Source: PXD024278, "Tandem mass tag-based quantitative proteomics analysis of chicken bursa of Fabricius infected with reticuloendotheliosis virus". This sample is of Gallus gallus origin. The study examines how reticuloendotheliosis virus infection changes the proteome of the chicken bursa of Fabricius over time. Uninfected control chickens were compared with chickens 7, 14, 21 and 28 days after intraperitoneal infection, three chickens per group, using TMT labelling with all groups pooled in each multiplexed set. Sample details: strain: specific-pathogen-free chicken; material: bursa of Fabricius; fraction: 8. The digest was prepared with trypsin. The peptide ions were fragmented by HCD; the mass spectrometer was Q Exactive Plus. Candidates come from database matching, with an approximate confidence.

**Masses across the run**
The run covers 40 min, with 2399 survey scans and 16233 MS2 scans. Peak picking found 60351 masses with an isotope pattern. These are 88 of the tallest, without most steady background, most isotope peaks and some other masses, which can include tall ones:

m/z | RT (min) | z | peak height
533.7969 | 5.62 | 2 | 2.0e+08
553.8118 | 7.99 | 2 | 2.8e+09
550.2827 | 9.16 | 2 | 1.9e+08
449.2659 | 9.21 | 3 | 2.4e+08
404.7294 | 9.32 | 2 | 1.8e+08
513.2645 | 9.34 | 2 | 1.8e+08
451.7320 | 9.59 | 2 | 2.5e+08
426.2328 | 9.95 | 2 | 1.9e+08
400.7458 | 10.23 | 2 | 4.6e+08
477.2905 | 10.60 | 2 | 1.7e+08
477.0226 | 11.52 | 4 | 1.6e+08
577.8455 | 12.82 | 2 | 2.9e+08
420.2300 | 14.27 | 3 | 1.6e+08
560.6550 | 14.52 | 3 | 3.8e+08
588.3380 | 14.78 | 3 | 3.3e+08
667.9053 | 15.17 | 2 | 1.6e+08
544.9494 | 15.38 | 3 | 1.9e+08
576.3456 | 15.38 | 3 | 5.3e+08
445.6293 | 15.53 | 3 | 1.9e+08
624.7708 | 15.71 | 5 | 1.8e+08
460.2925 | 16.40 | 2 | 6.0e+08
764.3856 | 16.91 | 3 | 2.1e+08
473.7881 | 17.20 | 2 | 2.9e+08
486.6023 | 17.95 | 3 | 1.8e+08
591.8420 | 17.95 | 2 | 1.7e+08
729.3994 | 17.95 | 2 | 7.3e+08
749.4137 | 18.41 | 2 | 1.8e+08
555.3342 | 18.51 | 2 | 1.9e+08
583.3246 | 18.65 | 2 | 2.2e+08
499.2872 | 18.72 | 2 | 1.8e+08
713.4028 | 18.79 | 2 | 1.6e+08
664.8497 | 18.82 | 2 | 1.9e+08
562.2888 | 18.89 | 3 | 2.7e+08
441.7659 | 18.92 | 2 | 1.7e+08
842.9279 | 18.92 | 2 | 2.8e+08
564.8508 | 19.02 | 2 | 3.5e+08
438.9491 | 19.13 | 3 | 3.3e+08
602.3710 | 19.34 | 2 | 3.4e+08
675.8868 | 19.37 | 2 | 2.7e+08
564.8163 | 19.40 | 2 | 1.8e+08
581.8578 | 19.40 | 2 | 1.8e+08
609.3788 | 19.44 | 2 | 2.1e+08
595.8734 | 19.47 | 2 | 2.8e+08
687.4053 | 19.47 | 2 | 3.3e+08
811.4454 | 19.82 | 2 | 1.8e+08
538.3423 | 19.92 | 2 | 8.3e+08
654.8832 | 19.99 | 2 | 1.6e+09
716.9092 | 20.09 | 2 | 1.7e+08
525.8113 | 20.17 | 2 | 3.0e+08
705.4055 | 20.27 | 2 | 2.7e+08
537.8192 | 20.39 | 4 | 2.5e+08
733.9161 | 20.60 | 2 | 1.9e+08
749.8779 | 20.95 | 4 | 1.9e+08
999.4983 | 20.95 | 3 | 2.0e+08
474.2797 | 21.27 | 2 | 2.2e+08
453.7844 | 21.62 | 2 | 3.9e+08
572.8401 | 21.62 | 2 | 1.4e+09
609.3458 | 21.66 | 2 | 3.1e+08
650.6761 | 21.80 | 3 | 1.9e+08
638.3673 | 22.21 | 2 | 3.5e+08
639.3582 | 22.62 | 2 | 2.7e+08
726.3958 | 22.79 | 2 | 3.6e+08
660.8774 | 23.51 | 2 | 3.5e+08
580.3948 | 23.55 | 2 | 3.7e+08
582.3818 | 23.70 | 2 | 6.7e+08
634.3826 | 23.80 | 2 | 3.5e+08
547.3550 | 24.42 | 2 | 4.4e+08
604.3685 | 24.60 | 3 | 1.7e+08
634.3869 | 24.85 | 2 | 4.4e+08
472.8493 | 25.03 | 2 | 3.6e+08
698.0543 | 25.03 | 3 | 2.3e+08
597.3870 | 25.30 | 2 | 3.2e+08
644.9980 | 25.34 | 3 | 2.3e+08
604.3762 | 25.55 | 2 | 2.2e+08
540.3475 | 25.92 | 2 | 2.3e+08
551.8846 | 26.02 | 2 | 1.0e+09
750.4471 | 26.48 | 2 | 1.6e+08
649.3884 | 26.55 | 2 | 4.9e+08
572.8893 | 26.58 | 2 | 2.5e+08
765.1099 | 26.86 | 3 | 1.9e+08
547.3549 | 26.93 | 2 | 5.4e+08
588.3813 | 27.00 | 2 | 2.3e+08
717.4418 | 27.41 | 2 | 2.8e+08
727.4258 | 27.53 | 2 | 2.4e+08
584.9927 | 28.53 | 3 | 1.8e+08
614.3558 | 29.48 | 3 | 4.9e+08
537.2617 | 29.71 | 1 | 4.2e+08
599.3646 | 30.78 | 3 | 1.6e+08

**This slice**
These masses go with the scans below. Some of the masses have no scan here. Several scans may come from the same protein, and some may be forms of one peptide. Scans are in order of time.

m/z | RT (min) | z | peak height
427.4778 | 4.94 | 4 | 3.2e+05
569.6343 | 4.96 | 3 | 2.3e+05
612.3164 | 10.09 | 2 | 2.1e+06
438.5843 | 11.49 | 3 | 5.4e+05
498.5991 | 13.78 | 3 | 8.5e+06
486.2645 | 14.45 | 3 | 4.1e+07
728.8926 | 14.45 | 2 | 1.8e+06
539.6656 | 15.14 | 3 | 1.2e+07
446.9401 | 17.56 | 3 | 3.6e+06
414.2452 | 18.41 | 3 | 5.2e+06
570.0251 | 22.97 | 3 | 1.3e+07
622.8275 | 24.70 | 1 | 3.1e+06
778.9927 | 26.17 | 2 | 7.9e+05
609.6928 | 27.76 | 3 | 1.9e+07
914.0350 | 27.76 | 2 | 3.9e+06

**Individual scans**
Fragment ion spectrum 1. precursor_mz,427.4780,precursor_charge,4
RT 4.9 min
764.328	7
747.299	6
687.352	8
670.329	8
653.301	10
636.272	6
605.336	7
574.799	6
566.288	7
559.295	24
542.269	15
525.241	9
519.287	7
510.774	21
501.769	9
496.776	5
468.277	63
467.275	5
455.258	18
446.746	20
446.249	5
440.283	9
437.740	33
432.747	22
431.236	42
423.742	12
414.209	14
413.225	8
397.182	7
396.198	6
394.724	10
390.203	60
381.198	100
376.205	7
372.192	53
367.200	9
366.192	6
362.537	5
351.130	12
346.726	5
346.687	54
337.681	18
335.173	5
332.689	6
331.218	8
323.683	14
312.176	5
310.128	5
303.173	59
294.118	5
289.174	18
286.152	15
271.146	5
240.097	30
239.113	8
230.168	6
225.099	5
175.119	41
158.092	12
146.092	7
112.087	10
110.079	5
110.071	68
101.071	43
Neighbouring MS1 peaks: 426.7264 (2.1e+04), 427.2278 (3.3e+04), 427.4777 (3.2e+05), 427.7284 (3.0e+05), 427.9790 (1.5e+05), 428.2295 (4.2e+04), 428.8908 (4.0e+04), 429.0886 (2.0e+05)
Sequence: [+229.1629]-THHSSLQQQQQR
Certainty: firm, 99%
Peak identities: 175.119: y(1) +R, 431.236: y(3) +QQ, 559.295: y(4) +Q, 687.352: y(5) +Q, 331.218: b(1) +[+229.1629]-T, 468.277: b(2) +H, 605.336: b(3) +H, 346.687: b(4)++ +S, 390.203: b(5)++ +S, 446.746: b(6)++ +L, 510.774: b(7)++ +Q, 574.799: b(8)++ +Q, 158.092: y(1)-NH3, 286.152: y(2)-NH3, 413.225: y(3)-H2O, 414.209: y(3)-NH3, 542.269: y(4)-NH3, 670.329: y(5)-NH3, 337.681: b(4)-H2O++, 381.198: b(5)-H2O++, 437.740: b(6)-H2O++, 501.769: b(7)-H2O++, 566.288: b(8)-NH3++, 440.283: a(2), 225.099: HS internal, 101.071: Q immonium, 110.071: H immonium, 112.087: R-NH3 immonium, 230.168: cleaved tag

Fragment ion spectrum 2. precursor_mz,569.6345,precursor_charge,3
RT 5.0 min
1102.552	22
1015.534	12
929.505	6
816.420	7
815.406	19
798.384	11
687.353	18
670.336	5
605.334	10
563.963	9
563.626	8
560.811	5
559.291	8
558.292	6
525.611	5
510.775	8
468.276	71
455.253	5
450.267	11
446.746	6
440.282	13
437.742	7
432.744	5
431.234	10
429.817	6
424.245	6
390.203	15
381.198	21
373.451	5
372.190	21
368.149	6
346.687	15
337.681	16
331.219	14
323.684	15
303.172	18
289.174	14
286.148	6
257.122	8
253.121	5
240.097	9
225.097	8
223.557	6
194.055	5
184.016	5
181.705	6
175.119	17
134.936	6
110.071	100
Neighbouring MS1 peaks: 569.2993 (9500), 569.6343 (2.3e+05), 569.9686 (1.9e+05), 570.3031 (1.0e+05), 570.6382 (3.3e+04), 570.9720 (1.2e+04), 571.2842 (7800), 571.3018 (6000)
The same neutral mass as scan 1, in a different charge state and at about the same time. The peaks in common include that scan's b(4)++, b(5)++, b(6)++, b(7)++, y(1), y(3), y(4) and y(5).
Sequence: [+229.1629]-THHSSLQQQQQR
Certainty: firm, 99%
Peak identities: 175.119: y(1) +R, 431.234: y(3) +QQ, 559.291: y(4) +Q, 687.353: y(5) +Q, 815.406: y(6) +Q, 1015.534: y(8) +SL, 1102.552: y(9) +S, 331.219: b(1) +[+229.1629]-T, 468.276: b(2) +H, 605.334: b(3) +H, 346.687: b(4)++ +S, 390.203: b(5)++ +S, 446.746: b(6)++ +L, 510.775: b(7)++ +Q, 286.148: y(2)-NH3, 798.384: y(6)-NH3, 450.267: b(2)-H2O, 337.681: b(4)-H2O++, 381.198: b(5)-H2O++, 437.742: b(6)-H2O++, 440.282: a(2), 563.626: prec-H2O+++, 563.963: prec-NH3+++, 225.097: HS internal, 257.122: QQ internal, 110.071: H immonium

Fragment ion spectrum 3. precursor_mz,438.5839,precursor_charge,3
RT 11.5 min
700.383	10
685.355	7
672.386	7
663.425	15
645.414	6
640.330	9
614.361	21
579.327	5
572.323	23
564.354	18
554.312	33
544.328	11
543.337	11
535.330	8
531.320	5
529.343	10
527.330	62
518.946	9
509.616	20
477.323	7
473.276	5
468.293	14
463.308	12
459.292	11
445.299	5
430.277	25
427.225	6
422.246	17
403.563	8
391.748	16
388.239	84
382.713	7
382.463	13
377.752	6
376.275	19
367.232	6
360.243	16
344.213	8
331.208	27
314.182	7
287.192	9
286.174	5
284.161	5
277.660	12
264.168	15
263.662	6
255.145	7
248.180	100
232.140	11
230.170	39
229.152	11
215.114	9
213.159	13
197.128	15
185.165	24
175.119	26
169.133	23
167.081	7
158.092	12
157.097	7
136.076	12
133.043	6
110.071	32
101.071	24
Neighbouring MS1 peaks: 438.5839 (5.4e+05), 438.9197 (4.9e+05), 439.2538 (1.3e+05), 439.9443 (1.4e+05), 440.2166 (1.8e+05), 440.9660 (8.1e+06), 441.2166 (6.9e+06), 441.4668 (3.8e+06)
Sequence: [+229.1629]-GTPSQSPVVGR
Certainty: firm, 99%
Peak identities: 175.119: y(1) +R, 232.140: y(2) +G, 331.208: y(3) +V, 430.277: y(4) +V, 527.330: y(5) +P, 264.168: y(5)++, 614.361: y(6) +S, 287.192: b(1) +[+229.1629]-G, 388.239: b(2) +T, 572.323: b(4) +PS, 700.383: b(5) +Q, 158.092: y(1)-NH3, 215.114: y(2)-NH3, 314.182: y(3)-NH3, 554.312: b(4)-H2O, 360.243: a(2), 544.328: a(4), 672.386: a(5), 284.161: SPV internal, 101.071: Q immonium, 230.170: cleaved tag

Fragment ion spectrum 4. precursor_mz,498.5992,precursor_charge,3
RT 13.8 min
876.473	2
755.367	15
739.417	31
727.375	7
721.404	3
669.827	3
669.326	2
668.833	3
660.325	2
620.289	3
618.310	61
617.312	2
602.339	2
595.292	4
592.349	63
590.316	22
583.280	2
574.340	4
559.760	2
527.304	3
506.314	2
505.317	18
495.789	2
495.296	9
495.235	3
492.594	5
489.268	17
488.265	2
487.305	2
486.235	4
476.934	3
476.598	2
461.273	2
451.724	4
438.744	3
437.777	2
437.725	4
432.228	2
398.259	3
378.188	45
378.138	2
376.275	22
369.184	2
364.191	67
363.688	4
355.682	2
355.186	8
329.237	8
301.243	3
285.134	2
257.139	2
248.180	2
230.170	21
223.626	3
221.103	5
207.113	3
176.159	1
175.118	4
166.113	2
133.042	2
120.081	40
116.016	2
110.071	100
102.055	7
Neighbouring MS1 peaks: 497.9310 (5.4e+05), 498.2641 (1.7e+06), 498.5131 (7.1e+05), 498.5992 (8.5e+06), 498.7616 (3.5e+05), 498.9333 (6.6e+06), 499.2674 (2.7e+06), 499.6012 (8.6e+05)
Sequence: [+229.1629]-VC[+57.0215]EHFSEK[+229.1629]
Certainty: firm, 99%
Peak identities: 376.275: y(1) +K[+229.1629], 505.317: y(2) +E, 592.349: y(3) +S, 739.417: y(4) +F, 876.473: y(5) +H, 438.744: y(5)++, 583.280: y(7)++ +C[+57.0215]E, 329.237: b(1) +[+229.1629]-V, 489.268: b(2) +C[+57.0215], 618.310: b(3) +E, 755.367: b(4) +H, 378.188: b(4)++, 451.724: b(5)++ +F, 495.235: b(6)++ +S, 559.760: b(7)++ +E, 487.305: y(2)-H2O, 574.340: y(3)-H2O, 721.404: y(4)-H2O, 369.184: b(4)-H2O++, 486.235: b(6)-H2O++, 301.243: a(1), 461.273: a(2), 590.316: a(3), 727.375: a(4), 492.594: prec-H2O+++, 257.139: HF-CO internal, 285.134: HF internal, 102.055: E immonium, 110.071: H immonium, 120.081: F immonium, 133.042: C(cam) immonium, 230.170: cleaved tag

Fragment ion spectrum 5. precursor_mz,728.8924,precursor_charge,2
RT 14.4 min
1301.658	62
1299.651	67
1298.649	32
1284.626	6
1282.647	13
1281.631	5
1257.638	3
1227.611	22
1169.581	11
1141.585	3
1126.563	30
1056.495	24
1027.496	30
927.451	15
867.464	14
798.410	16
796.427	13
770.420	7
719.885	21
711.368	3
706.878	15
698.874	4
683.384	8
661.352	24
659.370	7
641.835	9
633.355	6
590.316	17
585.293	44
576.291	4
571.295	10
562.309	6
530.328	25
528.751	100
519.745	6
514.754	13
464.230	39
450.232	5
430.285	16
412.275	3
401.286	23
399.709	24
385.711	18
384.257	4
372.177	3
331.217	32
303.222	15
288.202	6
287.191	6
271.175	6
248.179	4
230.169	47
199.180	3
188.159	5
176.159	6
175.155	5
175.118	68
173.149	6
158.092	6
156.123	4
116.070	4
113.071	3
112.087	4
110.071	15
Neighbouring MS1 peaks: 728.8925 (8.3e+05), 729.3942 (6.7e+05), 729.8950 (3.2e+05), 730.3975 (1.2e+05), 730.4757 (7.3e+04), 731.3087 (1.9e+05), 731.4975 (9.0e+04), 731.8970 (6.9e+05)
Sequence: [+229.1629]-TVC[+57.0215]AHEELLR
Certainty: firm, 99%
Peak identities: 175.118: y(1) +R, 288.202: y(2) +L, 401.286: y(3) +L, 530.328: y(4) +E, 659.370: y(5) +E, 796.427: y(6) +H, 867.464: y(7) +A, 1027.496: y(8) +C[+57.0215], 1126.563: y(9) +V, 331.217: b(1) +[+229.1629]-T, 430.285: b(2) +V, 590.316: b(3) +C[+57.0215], 661.352: b(4) +A, 798.410: b(5) +H, 399.709: b(5)++, 927.451: b(6) +E, 464.230: b(6)++, 1056.495: b(7) +E, 528.751: b(7)++, 1169.581: b(8) +L, 585.293: b(8)++, 641.835: b(9)++ +L, 158.092: y(1)-NH3, 271.175: y(2)-NH3, 384.257: y(3)-NH3, 412.275: b(2)-H2O, 519.745: b(7)-H2O++, 576.291: b(8)-H2O++, 303.222: a(1), 633.355: a(4), 770.420: a(5), 1141.585: a(8), 719.885: prec-H2O++, 372.177: EEL internal, 110.071: H immonium, 112.087: R-NH3 immonium, 230.169: cleaved tag

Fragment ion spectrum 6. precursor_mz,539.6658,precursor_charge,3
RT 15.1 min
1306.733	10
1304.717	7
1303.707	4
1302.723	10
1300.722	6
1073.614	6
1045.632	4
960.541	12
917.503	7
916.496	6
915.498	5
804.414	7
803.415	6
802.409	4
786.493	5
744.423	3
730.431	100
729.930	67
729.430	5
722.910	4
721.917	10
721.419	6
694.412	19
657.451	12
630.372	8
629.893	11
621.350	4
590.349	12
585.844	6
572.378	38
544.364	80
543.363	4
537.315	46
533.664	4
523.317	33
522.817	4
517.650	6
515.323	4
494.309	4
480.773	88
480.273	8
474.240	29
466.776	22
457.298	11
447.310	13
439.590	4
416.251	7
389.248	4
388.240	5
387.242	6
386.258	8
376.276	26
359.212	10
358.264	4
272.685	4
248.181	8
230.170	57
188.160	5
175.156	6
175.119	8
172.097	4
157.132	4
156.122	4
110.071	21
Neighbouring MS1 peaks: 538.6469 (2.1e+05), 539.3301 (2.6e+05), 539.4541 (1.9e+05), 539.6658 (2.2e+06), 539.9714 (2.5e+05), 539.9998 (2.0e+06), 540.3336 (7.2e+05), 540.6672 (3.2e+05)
Sequence: [+229.1629]-EDK[+229.1629]EIPAK[+229.1629]
Certainty: firm, 99%
Peak identities: 376.276: y(1) +K[+229.1629], 447.310: y(2) +A, 544.364: y(3) +P, 272.685: y(3)++, 657.451: y(4) +I, 786.493: y(5) +E, 572.378: y(6)++ +K[+229.1629], 629.893: y(7)++ +D, 359.212: b(1) +[+229.1629]-E, 474.240: b(2) +D, 416.251: b(3)++ +K[+229.1629], 960.541: b(4) +E, 480.773: b(4)++, 1073.614: b(5) +I, 537.315: b(5)++, 585.844: b(6)++ +P, 621.350: b(7)++ +A, 358.264: y(1)-H2O, 1045.632: a(5), 533.664: prec-H2O+++, 230.170: cleaved tag

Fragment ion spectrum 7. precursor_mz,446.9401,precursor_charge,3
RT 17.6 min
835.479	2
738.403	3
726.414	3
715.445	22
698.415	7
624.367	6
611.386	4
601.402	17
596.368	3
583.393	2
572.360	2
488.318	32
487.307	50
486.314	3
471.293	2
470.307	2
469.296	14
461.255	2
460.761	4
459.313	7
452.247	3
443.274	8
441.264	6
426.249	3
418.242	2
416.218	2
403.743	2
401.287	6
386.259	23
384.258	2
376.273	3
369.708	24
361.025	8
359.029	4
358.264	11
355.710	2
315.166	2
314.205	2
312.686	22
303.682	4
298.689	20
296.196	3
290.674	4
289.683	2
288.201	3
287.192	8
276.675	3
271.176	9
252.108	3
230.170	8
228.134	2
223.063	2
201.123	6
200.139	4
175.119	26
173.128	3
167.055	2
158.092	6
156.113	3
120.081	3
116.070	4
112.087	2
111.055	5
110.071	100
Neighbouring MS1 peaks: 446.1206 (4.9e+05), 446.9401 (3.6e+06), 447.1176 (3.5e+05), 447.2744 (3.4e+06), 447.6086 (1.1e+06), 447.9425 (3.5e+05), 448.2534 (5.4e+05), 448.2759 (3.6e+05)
Sequence: [+229.1629]-GVTHNISLLR
Certainty: firm, 99%
Peak identities: 175.119: y(1) +R, 288.201: y(2) +L, 401.287: y(3) +L, 488.318: y(4) +S, 601.402: y(5) +I, 715.445: y(6) +N, 287.192: b(1) +[+229.1629]-G, 386.259: b(2) +V, 487.307: b(3) +T, 624.367: b(4) +H, 312.686: b(4)++, 738.403: b(5) +N, 369.708: b(5)++, 426.249: b(6)++ +I, 158.092: y(1)-NH3, 271.176: y(2)-NH3, 384.258: y(3)-NH3, 470.307: y(4)-H2O, 471.293: y(4)-NH3, 583.393: y(5)-H2O, 698.415: y(6)-NH3, 835.479: y(7)-NH3, 418.242: y(7)-NH3++, 469.296: b(3)-H2O, 303.682: b(4)-H2O++, 460.761: b(7)-H2O++, 461.255: b(7)-NH3++, 358.264: a(2), 459.313: a(3), 596.368: a(4), 441.264: prec-NH3+++, 173.128: VT-CO internal, 200.139: NI-CO internal, 201.123: VT internal, 228.134: NI internal, 252.108: HN internal, 296.196: ISL-H2O internal, 314.205: ISL internal, 315.166: NIS internal, 110.071: H immonium, 112.087: R-NH3 immonium, 230.170: cleaved tag

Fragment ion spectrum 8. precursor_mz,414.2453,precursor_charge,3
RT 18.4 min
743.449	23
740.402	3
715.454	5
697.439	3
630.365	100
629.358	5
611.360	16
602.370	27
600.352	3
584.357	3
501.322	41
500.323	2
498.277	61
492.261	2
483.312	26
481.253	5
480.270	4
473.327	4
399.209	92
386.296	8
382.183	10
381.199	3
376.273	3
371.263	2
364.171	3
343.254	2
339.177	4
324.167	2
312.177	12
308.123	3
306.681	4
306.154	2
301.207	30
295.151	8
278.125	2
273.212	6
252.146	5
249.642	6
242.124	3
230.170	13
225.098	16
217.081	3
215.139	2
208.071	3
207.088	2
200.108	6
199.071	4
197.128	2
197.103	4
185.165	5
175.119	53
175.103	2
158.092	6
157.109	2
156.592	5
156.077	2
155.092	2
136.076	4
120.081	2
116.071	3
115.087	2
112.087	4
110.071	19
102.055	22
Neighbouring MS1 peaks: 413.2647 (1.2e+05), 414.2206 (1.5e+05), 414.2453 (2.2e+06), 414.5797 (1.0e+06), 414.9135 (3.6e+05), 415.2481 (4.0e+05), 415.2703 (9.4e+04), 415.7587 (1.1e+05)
Sequence: [+229.1629]-ALSELVSHR
Certainty: firm, 99%
Peak identities: 175.119: y(1) +R, 312.177: y(2) +H, 156.592: y(2)++, 399.209: y(3) +S, 200.108: y(3)++, 498.277: y(4) +V, 249.642: y(4)++, 611.360: y(5) +L, 740.402: y(6) +E, 301.207: b(1) +[+229.1629]-A, 501.322: b(3) +LS, 630.365: b(4) +E, 743.449: b(5) +L, 157.109: y(1)-H2O, 158.092: y(1)-NH3, 295.151: y(2)-NH3, 381.199: y(3)-H2O, 382.183: y(3)-NH3, 480.270: y(4)-H2O, 481.253: y(4)-NH3, 483.312: b(3)-H2O, 273.212: a(1), 386.296: a(2), 473.327: a(3), 602.370: a(4), 715.454: a(5), 197.103: SH-CO internal, 199.071: SE-H2O internal, 207.088: SH-H2O internal, 217.081: SE internal, 225.098: SH internal, 306.154: VSH-H2O internal, 324.167: VSH internal, 102.055: E immonium, 110.071: H immonium, 112.087: R-NH3 immonium, 230.170: cleaved tag

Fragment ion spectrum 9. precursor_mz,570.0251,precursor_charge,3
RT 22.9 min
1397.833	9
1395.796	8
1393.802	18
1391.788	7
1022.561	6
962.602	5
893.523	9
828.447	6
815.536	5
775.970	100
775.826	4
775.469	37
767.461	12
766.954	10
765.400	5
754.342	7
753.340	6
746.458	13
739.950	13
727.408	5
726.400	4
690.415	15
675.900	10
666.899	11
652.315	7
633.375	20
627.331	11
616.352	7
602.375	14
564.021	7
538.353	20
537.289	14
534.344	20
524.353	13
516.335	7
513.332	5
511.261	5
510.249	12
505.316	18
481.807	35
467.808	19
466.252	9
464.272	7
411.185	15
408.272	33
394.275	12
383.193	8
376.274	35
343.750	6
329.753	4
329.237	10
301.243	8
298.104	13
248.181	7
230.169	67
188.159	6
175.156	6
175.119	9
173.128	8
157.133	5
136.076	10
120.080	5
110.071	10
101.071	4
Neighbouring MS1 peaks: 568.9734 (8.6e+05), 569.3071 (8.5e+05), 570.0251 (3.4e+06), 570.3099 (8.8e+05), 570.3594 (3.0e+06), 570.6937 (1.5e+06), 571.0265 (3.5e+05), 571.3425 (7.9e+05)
Sequence: [+229.1629]-VK[+229.1629]EFLQEK[+229.1629]
Certainty: firm, 99%
Peak identities: 376.274: y(1) +K[+229.1629], 505.316: y(2) +E, 633.375: y(3) +Q, 746.458: y(4) +L, 893.523: y(5) +F, 1022.561: y(6) +E, 690.415: y(7)++ +K[+229.1629], 329.237: b(1) +[+229.1629]-V, 343.750: b(2)++ +K[+229.1629], 815.536: b(3) +E, 408.272: b(3)++, 962.602: b(4) +F, 481.807: b(4)++, 538.353: b(5)++ +L, 602.375: b(6)++ +Q, 666.899: b(7)++ +E, 616.352: y(3)-NH3, 301.243: a(1), 564.021: prec-H2O+++, 101.071: Q immonium, 120.080: F immonium, 230.169: cleaved tag

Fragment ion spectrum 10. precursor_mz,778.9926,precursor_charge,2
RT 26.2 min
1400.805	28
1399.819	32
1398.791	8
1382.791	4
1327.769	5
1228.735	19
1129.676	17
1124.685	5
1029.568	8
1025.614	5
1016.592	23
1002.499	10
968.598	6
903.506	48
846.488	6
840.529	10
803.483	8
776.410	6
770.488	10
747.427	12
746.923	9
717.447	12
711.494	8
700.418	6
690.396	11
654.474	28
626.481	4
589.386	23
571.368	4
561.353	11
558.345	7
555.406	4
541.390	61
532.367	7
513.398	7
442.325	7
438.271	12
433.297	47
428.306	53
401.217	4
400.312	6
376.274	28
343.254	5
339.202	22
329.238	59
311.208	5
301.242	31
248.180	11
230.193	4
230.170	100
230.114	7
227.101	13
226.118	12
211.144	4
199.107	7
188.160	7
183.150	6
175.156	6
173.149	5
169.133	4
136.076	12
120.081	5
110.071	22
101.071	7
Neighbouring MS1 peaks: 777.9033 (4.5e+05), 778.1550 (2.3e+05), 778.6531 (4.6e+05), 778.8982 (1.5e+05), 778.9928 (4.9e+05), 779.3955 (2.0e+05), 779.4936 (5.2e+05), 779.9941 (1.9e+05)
Sequence: [+229.1629]-VVLIGEQGVGK[+229.1629]
Certainty: firm, 99%
Peak identities: 376.274: y(1) +K[+229.1629], 433.297: y(2) +G, 532.367: y(3) +V, 589.386: y(4) +G, 717.447: y(5) +Q, 846.488: y(6) +E, 903.506: y(7) +G, 1016.592: y(8) +I, 1129.676: y(9) +L, 1228.735: y(10) +V, 329.238: b(1) +[+229.1629]-V, 428.306: b(2) +V, 541.390: b(3) +L, 654.474: b(4) +I, 711.494: b(5) +G, 968.598: b(7) +EQ, 1025.614: b(8) +G, 1124.685: b(9) +V, 700.418: y(5)-NH3, 301.242: a(1), 400.312: a(2), 513.398: a(3), 626.481: a(4), 101.071: Q immonium, 230.170: cleaved tag

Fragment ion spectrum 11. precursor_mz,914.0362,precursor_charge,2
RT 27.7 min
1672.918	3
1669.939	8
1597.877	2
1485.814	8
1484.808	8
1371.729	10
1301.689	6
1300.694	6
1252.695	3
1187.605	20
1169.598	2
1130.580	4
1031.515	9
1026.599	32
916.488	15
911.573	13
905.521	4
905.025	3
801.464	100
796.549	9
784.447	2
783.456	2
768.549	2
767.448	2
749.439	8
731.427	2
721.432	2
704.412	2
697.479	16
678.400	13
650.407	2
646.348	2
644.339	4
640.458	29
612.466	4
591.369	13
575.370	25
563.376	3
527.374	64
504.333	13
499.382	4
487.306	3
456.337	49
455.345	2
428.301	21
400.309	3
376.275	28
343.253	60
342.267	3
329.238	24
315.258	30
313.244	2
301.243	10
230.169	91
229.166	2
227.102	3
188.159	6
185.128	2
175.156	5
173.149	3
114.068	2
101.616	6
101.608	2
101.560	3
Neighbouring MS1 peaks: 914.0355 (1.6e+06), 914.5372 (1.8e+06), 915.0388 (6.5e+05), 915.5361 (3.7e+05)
Sequence: [+229.1629]-IIAIGVDDPEAQK[+229.1629]
Certainty: firm, 99%
Peak identities: 376.275: y(1) +K[+229.1629], 504.333: y(2) +Q, 575.370: y(3) +A, 704.412: y(4) +E, 801.464: y(5) +P, 916.488: y(6) +D, 1031.515: y(7) +D, 1130.580: y(8) +V, 1187.605: y(9) +G, 1300.694: y(10) +I, 1371.729: y(11) +A, 1484.808: y(12) +I, 343.253: b(1) +[+229.1629]-I, 456.337: b(2) +I, 527.374: b(3) +A, 640.458: b(4) +I, 697.479: b(5) +G, 796.549: b(6) +V, 911.573: b(7) +D, 1026.599: b(8) +D, 1252.695: b(10) +PE, 487.306: y(2)-NH3, 783.456: y(5)-H2O, 1169.598: y(9)-H2O, 315.258: a(1), 499.382: a(3), 612.466: a(4), 768.549: a(6), 905.025: prec-H2O++, 905.521: prec-NH3++, 185.128: IA internal, 227.102: PE internal, 230.169: cleaved tag, 1301.689: y(10) isotope, 1485.814: y(12) isotope

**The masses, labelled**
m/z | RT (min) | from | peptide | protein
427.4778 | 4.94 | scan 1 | [+229.1629]-THHSSLQQQQQR | GEM
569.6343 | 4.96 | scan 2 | [+229.1629]-THHSSLQQQQQR | GEM
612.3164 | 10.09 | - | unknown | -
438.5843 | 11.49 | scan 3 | [+229.1629]-GTPSQSPVVGR | AGFG1
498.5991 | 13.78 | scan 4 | [+229.1629]-VC[+57.0215]EHFSEK[+229.1629] | RNGTT
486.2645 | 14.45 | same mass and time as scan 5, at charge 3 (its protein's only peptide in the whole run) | [+229.1629]-TVC[+57.0215]AHEELLR | MFAP2 (rests on one peptide)
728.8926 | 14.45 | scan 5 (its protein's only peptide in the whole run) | [+229.1629]-TVC[+57.0215]AHEELLR | MFAP2 (rests on one peptide)
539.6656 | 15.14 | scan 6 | [+229.1629]-EDK[+229.1629]EIPAK[+229.1629] | PPA2
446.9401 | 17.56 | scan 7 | [+229.1629]-GVTHNISLLR | PCCA
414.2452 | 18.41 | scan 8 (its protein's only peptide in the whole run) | [+229.1629]-ALSELVSHR | RFC5 (rests on one peptide)
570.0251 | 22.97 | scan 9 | [+229.1629]-VK[+229.1629]EFLQEK[+229.1629] | AGFG1
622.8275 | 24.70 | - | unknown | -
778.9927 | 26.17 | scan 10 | [+229.1629]-VVLIGEQGVGK[+229.1629] | GEM
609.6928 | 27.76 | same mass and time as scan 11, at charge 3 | [+229.1629]-IIAIGVDDPEAQK[+229.1629] | PPA2
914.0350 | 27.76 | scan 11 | [+229.1629]-IIAIGVDDPEAQK[+229.1629] | PPA2

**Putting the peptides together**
- Scans 1, 2 and 10: 2 peptides of GTP-binding protein (GEM, A0A8V0YLJ9). These scans cover residues 17-28 and 85-95 of its 303 residues.
- Scans 3 and 9: 2 peptides of Arf-GAP domain and FG repeat-containing protein 1 (AGFG1, A0A1D5P882). These scans cover residues 113-120 and 176-186 of its 604 residues.
- Scans 6 and 11: 2 peptides of inorganic diphosphatase (PPA2, A0A8V0XKR9). These scans cover residues 79-86 and 209-221 of its 342 residues.